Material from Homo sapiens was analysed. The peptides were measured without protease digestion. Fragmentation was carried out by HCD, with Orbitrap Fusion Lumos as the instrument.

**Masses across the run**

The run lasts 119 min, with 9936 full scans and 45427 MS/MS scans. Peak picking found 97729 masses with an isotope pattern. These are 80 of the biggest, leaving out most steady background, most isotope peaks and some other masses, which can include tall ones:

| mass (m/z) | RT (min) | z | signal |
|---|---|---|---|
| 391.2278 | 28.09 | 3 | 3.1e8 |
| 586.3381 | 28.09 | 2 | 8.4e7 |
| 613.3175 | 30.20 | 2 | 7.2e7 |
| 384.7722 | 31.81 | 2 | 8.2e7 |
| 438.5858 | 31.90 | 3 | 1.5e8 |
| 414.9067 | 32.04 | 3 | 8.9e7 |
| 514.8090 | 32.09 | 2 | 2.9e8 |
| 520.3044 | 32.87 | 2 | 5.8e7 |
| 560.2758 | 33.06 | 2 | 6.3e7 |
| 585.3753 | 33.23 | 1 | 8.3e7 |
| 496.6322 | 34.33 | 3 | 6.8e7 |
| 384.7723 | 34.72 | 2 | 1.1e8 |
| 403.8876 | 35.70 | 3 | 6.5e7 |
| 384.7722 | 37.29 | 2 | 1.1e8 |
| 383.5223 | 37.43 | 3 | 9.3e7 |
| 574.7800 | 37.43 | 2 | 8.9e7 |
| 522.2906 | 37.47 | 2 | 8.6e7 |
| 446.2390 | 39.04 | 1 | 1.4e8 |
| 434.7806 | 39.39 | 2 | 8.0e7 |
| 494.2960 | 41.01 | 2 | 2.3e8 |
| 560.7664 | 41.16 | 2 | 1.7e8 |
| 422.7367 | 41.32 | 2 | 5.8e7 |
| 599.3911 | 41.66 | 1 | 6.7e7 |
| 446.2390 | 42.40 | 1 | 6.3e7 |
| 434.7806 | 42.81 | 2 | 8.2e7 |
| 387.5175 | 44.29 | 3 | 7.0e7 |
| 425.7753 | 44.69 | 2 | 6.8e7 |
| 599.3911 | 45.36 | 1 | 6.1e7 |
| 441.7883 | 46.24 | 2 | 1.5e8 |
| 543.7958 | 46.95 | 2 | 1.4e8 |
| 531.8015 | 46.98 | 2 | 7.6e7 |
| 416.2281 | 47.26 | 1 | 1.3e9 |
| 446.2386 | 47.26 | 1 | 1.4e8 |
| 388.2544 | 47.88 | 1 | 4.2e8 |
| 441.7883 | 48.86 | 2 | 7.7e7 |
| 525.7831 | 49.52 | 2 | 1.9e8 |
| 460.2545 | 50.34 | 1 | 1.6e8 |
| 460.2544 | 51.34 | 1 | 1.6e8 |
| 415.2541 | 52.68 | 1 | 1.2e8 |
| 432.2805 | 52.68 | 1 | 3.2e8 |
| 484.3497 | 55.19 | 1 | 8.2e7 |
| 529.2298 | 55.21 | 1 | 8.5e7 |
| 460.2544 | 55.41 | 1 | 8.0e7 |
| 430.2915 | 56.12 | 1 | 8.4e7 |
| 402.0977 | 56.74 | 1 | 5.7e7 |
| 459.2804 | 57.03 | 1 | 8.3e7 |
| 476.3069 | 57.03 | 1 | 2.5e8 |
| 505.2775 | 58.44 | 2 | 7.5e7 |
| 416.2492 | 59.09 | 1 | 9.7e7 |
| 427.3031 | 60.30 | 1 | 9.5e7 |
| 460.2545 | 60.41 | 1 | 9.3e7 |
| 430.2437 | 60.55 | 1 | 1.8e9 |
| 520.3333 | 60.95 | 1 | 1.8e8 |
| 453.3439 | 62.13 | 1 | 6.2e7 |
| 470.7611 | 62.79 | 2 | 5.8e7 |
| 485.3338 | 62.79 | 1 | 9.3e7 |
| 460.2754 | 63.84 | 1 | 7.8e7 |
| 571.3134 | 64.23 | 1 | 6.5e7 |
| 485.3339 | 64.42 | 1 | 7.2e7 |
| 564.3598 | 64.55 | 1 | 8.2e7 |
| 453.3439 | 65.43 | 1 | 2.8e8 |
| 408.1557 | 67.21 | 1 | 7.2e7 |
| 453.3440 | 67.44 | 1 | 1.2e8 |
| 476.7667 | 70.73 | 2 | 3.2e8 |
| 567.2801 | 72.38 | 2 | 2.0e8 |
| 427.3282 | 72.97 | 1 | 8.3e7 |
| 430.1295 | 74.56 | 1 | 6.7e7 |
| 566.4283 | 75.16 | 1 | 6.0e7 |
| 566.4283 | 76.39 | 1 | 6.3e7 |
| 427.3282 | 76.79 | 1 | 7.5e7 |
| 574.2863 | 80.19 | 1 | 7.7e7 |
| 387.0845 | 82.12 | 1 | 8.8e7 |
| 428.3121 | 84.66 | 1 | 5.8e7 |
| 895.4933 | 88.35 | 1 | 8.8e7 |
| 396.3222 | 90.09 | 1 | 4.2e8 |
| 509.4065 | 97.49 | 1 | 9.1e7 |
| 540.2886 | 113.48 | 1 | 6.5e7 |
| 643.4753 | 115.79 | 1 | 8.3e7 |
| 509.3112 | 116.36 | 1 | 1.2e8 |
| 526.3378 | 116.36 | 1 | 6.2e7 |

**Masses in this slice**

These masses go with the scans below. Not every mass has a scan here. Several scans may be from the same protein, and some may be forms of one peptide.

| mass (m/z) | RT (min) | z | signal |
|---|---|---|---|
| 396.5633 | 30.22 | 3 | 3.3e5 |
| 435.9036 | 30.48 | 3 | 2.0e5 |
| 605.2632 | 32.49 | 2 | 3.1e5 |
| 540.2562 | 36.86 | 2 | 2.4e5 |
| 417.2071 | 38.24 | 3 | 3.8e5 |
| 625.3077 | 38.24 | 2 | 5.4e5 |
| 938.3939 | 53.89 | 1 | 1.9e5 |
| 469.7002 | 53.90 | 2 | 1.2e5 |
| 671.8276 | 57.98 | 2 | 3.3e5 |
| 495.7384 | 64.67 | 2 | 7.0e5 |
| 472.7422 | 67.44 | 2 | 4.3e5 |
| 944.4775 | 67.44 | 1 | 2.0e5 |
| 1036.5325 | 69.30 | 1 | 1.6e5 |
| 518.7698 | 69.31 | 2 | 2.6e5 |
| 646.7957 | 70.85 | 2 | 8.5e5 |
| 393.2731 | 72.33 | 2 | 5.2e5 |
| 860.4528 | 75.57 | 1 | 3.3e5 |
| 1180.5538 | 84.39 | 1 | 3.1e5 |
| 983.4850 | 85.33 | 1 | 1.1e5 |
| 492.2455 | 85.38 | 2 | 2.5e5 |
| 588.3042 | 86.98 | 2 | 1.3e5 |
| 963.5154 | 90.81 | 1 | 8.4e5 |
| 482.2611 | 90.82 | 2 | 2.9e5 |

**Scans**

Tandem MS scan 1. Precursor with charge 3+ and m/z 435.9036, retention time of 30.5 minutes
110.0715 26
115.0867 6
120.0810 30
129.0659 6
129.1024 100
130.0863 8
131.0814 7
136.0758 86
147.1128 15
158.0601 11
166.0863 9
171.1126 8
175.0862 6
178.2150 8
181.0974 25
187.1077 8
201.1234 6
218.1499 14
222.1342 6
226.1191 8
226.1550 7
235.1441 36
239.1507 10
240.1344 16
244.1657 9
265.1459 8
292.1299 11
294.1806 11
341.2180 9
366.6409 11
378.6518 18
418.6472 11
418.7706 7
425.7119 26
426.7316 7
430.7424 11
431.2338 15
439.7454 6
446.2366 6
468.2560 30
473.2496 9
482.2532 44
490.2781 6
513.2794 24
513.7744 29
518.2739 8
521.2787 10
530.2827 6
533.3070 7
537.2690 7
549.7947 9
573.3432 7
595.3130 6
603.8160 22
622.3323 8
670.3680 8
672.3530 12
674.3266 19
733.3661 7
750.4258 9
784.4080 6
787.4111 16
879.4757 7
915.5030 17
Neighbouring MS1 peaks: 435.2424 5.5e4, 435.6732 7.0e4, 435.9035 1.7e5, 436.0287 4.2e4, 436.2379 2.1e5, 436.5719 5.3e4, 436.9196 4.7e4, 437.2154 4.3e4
Proposed sequence: VYQKIHNEKF
Confidence: very strong, 99%
Also possible: n/a
Fragment ions:
110.0715,Imm-H
120.0810,Imm-F
136.0758,Imm-Y
166.0863,y1
235.1441,a2
294.1806,y2
513.2794,y8-18^2
513.7744,y8-17^2
533.3070,internal YQKI
537.2690,y4
603.8160,y9^2
674.3266,y5
787.4111,y6
915.5030,y7

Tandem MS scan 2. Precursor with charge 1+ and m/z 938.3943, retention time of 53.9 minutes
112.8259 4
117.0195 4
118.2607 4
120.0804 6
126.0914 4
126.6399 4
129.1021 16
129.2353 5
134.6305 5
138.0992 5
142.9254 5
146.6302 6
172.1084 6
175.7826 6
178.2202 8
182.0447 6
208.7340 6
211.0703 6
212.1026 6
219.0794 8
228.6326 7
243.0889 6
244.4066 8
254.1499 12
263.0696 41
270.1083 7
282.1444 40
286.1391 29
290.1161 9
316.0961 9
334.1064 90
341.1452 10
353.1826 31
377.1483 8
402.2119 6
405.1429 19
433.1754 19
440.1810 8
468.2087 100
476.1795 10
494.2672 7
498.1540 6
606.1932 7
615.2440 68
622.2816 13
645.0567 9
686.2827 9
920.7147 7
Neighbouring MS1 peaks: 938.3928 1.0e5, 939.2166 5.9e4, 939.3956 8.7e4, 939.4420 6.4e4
Proposed sequence: (pyro)-QAVADM(ox)AAY
Confidence: very strong, 99%
Also possible: n/a
Fragment ions:
254.1499,a3
282.1444,b3
286.1391,internal VAD
290.1161,internal M(ox)AA
334.1064,internal ADM(ox)
353.1826,b4
405.1429,internal ADM(ox)A
433.1754,internal VADM(ox)
468.2087,b5
615.2440,b6
622.2816,b7-64
686.2827,b7

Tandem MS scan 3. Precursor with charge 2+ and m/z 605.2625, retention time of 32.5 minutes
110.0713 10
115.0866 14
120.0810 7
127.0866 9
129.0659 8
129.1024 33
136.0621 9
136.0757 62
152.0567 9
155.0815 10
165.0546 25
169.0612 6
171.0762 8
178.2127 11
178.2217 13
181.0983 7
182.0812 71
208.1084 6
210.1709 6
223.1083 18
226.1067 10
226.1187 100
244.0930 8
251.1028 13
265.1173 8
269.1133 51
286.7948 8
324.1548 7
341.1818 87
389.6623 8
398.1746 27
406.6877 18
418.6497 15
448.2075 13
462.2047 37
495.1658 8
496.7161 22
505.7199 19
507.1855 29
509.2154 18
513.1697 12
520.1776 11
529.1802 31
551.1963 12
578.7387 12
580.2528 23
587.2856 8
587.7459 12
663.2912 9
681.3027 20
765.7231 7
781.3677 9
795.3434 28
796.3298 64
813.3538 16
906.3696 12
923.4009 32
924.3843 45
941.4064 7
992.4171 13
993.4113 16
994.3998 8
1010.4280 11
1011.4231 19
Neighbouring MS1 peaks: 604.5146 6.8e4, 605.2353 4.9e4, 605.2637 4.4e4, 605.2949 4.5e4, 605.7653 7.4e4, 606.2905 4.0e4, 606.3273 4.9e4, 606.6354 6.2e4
Proposed sequence: QPYHATDQSY
Confidence: strong, 90%
Also possible: n/a
Fragment ions:
110.0713,Imm-H
136.0757,Imm-Y
182.0812,y1
208.1084,b2-18
226.1187,b2
244.0930,internal DQ
251.1028,y2-18
269.1133,y2
398.1746,b7-18^2
462.2047,b8-18^2
505.7199,b9-18^2
509.2154,b4-17
580.2528,b5-17
681.3027,b6-17
795.3434,b7-18
796.3298,b7-17
813.3538,b7
923.4009,b8-18
924.3843,b8-17
941.4064,b8
1010.4280,b9-18
1011.4231,b9-17

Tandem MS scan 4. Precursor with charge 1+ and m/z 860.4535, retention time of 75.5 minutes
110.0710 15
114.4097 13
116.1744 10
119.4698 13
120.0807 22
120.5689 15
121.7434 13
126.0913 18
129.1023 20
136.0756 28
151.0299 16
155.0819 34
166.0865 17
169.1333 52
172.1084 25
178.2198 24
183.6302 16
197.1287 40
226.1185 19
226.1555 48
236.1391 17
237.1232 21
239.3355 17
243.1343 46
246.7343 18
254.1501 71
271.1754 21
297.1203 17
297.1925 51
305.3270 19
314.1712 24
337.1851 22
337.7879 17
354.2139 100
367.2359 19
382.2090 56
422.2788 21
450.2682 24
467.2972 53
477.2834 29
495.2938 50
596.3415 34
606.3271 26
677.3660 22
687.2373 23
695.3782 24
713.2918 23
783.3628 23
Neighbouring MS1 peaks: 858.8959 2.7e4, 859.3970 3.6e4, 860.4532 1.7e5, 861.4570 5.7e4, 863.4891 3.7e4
Proposed sequence: GAGPVLEAF
Confidence: strong, 85%
Also possible: another sequence or form (very weak, 15%)
Fragment ions:
120.0807,Imm-F
166.0865,y1
237.1232,y2
354.2139,a5
382.2090,b5
467.2972,a6
477.2834,b6-18
495.2938,b6
606.3271,b7-18
677.3660,b8-18
695.3782,b8

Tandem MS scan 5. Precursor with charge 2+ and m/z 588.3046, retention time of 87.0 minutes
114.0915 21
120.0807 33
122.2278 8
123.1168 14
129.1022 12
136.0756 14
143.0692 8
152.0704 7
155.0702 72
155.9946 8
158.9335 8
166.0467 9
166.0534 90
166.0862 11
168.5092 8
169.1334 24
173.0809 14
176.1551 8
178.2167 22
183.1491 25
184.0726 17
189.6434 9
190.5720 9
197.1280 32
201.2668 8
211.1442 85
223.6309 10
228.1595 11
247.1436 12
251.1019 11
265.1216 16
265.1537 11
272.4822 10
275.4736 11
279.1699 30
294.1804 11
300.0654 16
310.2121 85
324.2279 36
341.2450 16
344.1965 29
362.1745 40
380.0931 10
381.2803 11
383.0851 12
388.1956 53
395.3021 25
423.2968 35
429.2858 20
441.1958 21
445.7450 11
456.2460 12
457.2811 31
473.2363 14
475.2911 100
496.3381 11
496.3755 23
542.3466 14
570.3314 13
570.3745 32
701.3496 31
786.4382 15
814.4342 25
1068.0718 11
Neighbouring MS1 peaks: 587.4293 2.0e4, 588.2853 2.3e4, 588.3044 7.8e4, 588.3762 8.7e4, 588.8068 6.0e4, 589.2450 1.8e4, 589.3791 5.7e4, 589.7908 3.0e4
Proposed sequence: LPVDEFLPVM(ox)
Confidence: very strong, 99%
Also possible: n/a
Fragment ions:
120.0807,Imm-F
166.0534,y1
183.1491,a2
211.1442,b2
265.1216,y2
310.2121,b3
362.1745,y3
441.1958,internal PVDE
457.2811,internal FLPV
701.3496,b6
786.4382,a7
814.4342,b7

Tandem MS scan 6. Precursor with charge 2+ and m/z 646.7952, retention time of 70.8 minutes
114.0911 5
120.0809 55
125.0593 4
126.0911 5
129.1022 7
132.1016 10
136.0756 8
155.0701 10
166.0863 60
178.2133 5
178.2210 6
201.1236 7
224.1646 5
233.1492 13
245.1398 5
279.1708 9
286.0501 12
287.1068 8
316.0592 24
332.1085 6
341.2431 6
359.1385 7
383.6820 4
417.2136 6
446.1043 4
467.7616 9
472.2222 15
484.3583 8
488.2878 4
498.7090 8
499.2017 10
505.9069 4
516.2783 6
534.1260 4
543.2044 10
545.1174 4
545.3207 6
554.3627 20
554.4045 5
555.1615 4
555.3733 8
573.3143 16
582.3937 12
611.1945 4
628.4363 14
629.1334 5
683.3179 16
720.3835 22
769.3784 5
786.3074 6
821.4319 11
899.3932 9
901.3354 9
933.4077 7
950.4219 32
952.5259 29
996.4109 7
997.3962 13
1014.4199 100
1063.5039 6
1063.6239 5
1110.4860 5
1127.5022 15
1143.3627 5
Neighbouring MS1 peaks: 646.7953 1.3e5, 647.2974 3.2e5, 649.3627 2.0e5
Proposed sequence: IPM(ox)NPNTDDLF
Confidence: very strong, 99%
Also possible: n/a
Fragment ions:
120.0809,Imm-F
166.0863,y1
279.1708,y2
332.1085,internal TDD
359.1385,internal PM(ox)N
472.2222,b4
543.2044,internal PNTDD
683.3179,b6
899.3932,b8
950.4219,b9-64
996.4109,b9-18
997.3962,b9-17
1014.4199,b9
1063.5039,b10-64
1110.4860,b10-17
1127.5022,b10

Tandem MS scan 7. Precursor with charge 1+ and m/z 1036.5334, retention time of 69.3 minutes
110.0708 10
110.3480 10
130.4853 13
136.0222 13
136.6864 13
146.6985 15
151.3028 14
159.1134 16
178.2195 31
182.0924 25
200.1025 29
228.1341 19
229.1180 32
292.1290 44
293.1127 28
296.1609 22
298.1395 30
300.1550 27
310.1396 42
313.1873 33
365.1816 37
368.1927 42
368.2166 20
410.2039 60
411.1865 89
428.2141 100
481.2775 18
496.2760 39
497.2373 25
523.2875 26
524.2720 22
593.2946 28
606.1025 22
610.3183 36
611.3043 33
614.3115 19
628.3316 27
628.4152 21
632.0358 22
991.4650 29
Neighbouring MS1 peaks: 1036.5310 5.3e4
Proposed sequence: QALDLSVQY
Confidence: very strong, 99%
Also possible: n/a
Fragment ions:
200.1025,b2
228.1341,internal VQ
229.1180,internal LD
292.1290,y2-18
300.1550,internal ALD
310.1396,y2
313.1873,b3
410.2039,b4-18
411.1865,b4-17
428.2141,b4
523.2875,b5-18
524.2720,b5-17
610.3183,b6-18
611.3043,b6-17
628.3316,b6

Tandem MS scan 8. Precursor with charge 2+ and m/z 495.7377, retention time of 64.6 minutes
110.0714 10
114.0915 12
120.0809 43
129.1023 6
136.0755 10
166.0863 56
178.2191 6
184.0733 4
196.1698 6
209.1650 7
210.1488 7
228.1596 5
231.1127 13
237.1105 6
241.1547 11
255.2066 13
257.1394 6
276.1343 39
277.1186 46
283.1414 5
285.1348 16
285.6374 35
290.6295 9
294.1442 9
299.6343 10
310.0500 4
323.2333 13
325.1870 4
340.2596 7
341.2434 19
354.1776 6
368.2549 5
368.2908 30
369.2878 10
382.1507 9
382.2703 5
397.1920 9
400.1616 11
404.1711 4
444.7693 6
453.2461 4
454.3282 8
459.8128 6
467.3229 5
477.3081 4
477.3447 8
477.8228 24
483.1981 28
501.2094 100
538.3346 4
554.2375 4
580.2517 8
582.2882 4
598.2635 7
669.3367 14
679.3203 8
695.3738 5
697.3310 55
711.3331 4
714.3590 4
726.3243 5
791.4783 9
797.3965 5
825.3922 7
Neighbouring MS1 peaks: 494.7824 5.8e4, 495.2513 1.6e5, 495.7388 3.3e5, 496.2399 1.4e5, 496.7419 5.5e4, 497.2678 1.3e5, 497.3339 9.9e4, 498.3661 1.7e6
Proposed sequence: HFDTPVQF
Confidence: very strong, 99%
Also possible: n/a
Fragment ions:
110.0714,Imm-H
120.0809,Imm-F
166.0863,y1
257.1394,a2
276.1343,y2-18
277.1186,y2-17
285.1348,b2
290.6295,b5-18^2
294.1442,y2
299.6343,b5^2
325.1870,internal PVQ
382.1507,b3-18
400.1616,b3
483.1981,b4-18
501.2094,b4
580.2517,b5-18
598.2635,b5
669.3367,a6
679.3203,b6-18
697.3310,b6
797.3965,a7
825.3922,b7

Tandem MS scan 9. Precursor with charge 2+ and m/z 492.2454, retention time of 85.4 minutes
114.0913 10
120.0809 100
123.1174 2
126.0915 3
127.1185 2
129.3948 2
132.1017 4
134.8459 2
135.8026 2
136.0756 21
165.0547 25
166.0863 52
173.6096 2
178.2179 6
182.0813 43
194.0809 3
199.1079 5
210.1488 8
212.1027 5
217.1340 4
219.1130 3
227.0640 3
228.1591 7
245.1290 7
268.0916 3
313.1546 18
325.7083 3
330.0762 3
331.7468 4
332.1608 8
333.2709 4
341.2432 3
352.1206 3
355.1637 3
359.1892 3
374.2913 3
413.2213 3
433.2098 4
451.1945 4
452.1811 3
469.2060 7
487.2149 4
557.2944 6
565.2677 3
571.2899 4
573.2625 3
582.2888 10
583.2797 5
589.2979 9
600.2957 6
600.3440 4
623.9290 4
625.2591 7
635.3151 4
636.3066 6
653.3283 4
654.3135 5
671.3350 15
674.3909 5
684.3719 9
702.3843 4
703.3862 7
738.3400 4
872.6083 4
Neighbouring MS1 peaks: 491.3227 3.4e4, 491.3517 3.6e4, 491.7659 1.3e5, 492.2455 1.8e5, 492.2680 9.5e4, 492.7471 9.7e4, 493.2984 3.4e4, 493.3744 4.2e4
Proposed sequence: NPTSSLAFF
Confidence: very strong, 99%
Also possible: n/a
Fragment ions:
120.0809,Imm-F
166.0863,y1
199.1079,internal PT
212.1027,b2
219.1130,internal AF
359.1892,internal SSLA
469.2060,b5-18
487.2149,b5
557.2944,internal PTSSLA
582.2888,b6-18
600.2957,b6
653.3283,b7-18
654.3135,b7-17
671.3350,b7

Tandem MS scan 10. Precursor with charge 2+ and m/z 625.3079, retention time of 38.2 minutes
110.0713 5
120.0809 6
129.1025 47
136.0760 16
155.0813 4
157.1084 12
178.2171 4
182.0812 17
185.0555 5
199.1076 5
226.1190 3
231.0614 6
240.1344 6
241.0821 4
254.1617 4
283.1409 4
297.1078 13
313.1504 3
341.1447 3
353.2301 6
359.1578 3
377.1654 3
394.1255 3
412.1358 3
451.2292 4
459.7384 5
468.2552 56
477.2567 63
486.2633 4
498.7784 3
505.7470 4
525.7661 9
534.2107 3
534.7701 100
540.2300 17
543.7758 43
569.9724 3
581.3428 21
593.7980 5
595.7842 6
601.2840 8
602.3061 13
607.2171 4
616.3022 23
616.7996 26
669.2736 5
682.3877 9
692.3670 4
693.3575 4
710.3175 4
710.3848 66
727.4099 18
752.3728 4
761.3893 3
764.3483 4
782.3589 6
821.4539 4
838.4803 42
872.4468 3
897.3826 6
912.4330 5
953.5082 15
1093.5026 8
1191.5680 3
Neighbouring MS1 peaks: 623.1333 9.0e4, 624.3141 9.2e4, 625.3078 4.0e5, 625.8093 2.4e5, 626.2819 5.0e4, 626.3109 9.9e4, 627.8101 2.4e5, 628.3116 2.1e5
Proposed sequence: RPVDLEKDDY
Confidence: very strong, 99%
Also possible: n/a
Fragment ions:
136.0760,Imm-Y
182.0812,y1
231.0614,internal DD
254.1617,b2
297.1078,y2
353.2301,b3
359.1578,internal KDD
394.1255,y3-18
412.1358,y3
451.2292,b4-17
468.2552,b4
477.2567,b8^2
525.7661,b9-18^2
534.7701,b9^2
540.2300,y4
581.3428,b5
616.3022,precursor-18^2
616.7996,precursor-17^2
669.2736,y5
682.3877,a6
692.3670,b6-18
693.3575,b6-17
710.3848,b6
764.3483,y6-18
782.3589,y6
821.4539,b7-17
838.4803,b7
897.3826,y7
953.5082,b8
1093.5026,y9

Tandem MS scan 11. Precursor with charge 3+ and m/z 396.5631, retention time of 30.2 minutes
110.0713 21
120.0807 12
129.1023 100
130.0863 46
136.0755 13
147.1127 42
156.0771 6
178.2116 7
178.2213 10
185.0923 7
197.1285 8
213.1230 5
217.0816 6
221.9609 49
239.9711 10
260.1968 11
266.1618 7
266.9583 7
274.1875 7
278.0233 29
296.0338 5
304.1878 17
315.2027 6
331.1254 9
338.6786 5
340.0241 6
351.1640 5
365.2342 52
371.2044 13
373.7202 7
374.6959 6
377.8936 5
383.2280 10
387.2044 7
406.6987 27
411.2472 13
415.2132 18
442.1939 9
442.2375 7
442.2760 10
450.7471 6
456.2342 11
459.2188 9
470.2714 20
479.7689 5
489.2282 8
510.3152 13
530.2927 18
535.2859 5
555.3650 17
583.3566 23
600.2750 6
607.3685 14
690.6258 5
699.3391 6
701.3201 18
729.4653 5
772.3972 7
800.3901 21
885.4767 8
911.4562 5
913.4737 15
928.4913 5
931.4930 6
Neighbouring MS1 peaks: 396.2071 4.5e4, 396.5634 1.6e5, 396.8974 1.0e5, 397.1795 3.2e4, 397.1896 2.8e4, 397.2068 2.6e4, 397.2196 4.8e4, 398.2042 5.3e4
Proposed sequence: KTNDVRDVIK
Confidence: very strong, 98%
Also possible: n/a
Fragment ions:
129.1023,y1-18
130.0863,y1-17
147.1127,y1
213.1230,b2-17
260.1968,y2
331.1254,internal TND
365.2342,y6^2
371.2044,internal DVR
406.6987,b7-17^2
415.2132,b7^2
442.1939,b4-17
456.2342,b8-17^2
459.2188,b4
470.2714,internal VRDV
479.7689,y8^2
530.2927,y9^2
729.4653,y6
911.4562,b8-17
928.4913,b8

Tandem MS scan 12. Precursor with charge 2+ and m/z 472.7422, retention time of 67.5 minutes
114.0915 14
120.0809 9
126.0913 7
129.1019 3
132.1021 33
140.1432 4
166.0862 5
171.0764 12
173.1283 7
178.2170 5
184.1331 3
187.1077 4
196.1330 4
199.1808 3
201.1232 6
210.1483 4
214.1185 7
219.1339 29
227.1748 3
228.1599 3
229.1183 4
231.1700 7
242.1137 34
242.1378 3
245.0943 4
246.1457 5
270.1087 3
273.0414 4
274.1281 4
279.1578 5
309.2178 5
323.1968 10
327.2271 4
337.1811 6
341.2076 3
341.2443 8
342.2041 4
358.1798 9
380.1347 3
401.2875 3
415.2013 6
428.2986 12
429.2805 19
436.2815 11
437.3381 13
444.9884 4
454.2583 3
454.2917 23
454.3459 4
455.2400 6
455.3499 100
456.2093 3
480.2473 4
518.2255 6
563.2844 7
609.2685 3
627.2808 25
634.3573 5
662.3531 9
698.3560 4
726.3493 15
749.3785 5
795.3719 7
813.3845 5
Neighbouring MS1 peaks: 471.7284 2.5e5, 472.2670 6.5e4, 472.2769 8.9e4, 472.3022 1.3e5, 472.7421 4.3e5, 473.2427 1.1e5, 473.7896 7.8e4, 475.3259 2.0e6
Proposed sequence: M(ox)PIGPDVSL
Confidence: very strong, 99%
Also possible: n/a
Fragment ions:
114.0915,y1-18
132.1021,y1
201.1232,y2-18
219.1339,y2
245.0943,b2
270.1087,internal GPD
358.1798,b3
415.2013,b4
480.2473,internal PIGPD
563.2844,b6-64
609.2685,b6-18
627.2808,b6
662.3531,b7-64
698.3560,a7
726.3493,b7
749.3785,b8-64
795.3719,b8-18
813.3845,b8

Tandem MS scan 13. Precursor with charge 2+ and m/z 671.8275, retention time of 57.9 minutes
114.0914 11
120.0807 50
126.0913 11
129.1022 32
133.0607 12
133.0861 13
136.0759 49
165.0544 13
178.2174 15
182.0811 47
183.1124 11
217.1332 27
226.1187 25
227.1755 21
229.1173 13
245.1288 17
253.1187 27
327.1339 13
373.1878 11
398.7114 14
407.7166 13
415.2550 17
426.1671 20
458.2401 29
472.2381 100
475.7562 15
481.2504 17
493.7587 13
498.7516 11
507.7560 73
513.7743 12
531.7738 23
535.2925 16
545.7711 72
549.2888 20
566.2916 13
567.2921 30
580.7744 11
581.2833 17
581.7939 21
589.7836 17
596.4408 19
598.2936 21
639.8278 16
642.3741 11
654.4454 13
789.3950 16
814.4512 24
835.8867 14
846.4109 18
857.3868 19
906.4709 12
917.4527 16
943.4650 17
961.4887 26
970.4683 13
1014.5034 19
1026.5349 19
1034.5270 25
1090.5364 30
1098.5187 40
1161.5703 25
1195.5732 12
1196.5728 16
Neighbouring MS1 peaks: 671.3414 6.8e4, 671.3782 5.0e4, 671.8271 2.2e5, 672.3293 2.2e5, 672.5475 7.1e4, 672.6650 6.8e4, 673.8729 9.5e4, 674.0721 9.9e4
Proposed sequence: FPQLRATM(ox)EAY
Confidence: very strong, 99%
Also possible: n/a
Fragment ions:
120.0807,Imm-F
136.0759,Imm-Y
182.0811,y1
217.1332,a2
226.1187,internal PQ
245.1288,b2
253.1187,y2
373.1878,b3
481.2504,b8^2
545.7711,b9^2
566.2916,y10-64^2
581.2833,b10^2
589.7836,y10-17^2
598.2936,y10^2
639.8278,precursor-64^2
642.3741,b5
814.4512,b7
857.3868,y7
906.4709,y8-64
961.4887,b8
970.4683,y8
1026.5349,b9-64
1034.5270,y9-64
1090.5364,b9
1098.5187,y9
1161.5703,b10
1195.5732,y10
1196.5728,y10 iso1

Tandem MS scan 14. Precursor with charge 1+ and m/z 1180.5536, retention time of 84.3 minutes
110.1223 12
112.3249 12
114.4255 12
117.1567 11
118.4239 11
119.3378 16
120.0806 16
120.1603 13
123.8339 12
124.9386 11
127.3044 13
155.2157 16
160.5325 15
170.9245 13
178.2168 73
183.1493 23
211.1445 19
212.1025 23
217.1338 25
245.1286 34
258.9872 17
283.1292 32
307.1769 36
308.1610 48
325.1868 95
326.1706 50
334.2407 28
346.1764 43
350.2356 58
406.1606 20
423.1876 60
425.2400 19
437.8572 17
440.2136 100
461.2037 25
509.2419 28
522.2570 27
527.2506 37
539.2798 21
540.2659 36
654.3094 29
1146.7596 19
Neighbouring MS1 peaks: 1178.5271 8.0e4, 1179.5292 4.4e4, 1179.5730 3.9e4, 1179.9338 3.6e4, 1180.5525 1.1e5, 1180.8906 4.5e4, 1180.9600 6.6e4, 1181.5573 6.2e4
Proposed sequence: NPIDVDPFTY
Confidence: very strong, 99%
Also possible: n/a
Fragment ions:
120.0806,Imm-F
212.1025,b2
283.1292,y2
325.1868,b3
326.1706,internal PID
346.1764,internal PFT
425.2400,internal PIDV
440.2136,b4
461.2037,internal DPFT
509.2419,y4-18
522.2570,b5-17
527.2506,y4
539.2798,b5
540.2659,internal PIDVD
654.3094,b6

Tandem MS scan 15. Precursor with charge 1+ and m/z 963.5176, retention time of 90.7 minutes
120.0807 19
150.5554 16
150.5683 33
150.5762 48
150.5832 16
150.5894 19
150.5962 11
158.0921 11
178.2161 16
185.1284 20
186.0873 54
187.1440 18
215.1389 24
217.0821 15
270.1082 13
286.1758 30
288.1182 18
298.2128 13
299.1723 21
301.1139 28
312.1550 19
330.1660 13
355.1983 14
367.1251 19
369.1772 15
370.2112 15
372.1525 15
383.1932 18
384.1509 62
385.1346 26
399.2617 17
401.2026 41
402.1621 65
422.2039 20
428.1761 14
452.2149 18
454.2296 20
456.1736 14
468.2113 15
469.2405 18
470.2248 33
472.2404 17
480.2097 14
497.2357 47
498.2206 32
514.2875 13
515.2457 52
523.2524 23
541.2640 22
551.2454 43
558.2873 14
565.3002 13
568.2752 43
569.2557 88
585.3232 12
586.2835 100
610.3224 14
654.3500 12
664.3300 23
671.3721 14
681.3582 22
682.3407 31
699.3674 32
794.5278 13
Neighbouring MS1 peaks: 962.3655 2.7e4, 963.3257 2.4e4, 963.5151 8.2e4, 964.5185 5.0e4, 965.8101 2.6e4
Proposed sequence: NADTLALVF
Confidence: very strong, 99%
Also possible: n/a
Fragment ions:
120.0807,Imm-F
158.0921,a2
185.1284,internal LA
186.0873,b2
187.1440,internal TL-28
215.1389,internal TL
217.0821,internal DT
270.1082,internal ADT-18
286.1758,internal TLA
288.1182,internal ADT
298.2128,internal LAL
301.1139,b3
312.1550,internal DTL-18
330.1660,internal DTL
384.1509,b4-18
385.1346,b4-17
399.2617,internal TLAL
401.2026,internal ADTL
402.1621,b4
497.2357,b5-18
498.2206,b5-17
515.2457,b5
558.2873,a6
568.2752,b6-18
569.2557,b6-17
586.2835,b6
671.3721,a7
681.3582,b7-18
682.3407,b7-17
699.3674,b7

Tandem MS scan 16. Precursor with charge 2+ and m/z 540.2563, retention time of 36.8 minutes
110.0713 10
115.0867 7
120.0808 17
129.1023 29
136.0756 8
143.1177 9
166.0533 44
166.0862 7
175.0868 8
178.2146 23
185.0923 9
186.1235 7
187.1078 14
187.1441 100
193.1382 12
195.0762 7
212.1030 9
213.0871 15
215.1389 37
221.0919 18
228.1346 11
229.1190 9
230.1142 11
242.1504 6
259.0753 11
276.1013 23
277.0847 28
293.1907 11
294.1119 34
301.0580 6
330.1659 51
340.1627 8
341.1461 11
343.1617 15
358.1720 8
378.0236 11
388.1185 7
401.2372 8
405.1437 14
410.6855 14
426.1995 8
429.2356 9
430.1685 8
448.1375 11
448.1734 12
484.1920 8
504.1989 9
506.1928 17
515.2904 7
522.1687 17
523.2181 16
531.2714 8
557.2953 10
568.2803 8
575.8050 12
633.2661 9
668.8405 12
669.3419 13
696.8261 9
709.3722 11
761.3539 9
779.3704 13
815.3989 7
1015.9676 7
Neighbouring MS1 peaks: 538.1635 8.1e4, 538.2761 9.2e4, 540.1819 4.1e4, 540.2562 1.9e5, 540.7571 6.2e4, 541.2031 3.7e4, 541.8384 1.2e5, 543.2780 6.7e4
Proposed sequence: TLDVQTQQM(ox)
Confidence: very strong, 99%
Also possible: n/a
Fragment ions:
166.0533,y1
187.1441,a2
215.1389,b2
230.1142,y2-64
276.1013,y2-18
277.0847,y2-17
294.1119,y2
330.1659,b3
343.1617,internal DVQ
358.1720,y3-64
401.2372,a4
405.1437,y3-17
429.2356,b4
506.1928,y4-17
523.2181,y4
557.2953,b5
633.2661,y5-18

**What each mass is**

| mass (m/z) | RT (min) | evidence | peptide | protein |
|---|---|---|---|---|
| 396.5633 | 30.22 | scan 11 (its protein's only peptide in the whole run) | KTNDVRDVIK | WRNIP1 (rests on one peptide) |
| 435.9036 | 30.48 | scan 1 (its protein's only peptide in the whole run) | VYQKIHNEKF | ZNF529 (rests on one peptide) |
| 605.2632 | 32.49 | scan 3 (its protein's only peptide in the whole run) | QPYHATDQSY | SHROOM4 (rests on one peptide) |
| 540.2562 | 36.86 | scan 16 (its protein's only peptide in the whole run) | TLDVQTQQM(ox) | CHMP1B (rests on one peptide) |
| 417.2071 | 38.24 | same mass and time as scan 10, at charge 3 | RPVDLEKDDY | HECA |
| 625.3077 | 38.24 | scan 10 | RPVDLEKDDY | HECA |
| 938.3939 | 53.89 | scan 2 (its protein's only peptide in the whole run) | (pyro)-QAVADM(ox)AAY | PSMB9 (rests on one peptide) |
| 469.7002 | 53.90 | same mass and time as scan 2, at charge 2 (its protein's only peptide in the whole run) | (pyro)-QAVADM(ox)AAY | PSMB9 (rests on one peptide) |
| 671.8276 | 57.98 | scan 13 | FPQLRATM(ox)EAY | ANXA7 |
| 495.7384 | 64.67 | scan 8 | HFDTPVQF | HECA |
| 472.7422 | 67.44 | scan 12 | M(ox)PIGPDVSL | AFG2B |
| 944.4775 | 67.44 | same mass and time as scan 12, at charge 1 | M(ox)PIGPDVSL | AFG2B |
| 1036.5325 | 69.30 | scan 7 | QALDLSVQY | SIGLEC11 |
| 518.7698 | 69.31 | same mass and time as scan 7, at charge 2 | QALDLSVQY | SIGLEC11 |
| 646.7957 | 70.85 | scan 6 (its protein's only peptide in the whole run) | IPM(ox)NPNTDDLF | PLS3 (rests on one peptide) |
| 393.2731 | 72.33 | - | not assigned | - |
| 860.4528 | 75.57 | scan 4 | GAGPVLEAF | - |
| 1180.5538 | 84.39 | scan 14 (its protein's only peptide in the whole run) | NPIDVDPFTY | OSGIN1 (rests on one peptide) |
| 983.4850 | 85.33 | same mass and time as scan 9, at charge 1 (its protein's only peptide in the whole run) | NPTSSLAFF | FPR2 (or a close relative) (rests on one peptide) |
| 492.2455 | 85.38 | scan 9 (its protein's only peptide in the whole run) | NPTSSLAFF | FPR2 (or a close relative) (rests on one peptide) |
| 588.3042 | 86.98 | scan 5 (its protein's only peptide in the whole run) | LPVDEFLPVM(ox) | COLGALT1 (or a close relative) (rests on one peptide) |
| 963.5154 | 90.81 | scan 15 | NADTLALVF | PCNA |
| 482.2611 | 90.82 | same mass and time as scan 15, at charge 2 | NADTLALVF | PCNA |

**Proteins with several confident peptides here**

- Scans 8 and 10: 2 peptides of Headcase protein homolog (HECA, Q9UBI9). These scans cover residues 104-113 and 336-343 of its 543 residues.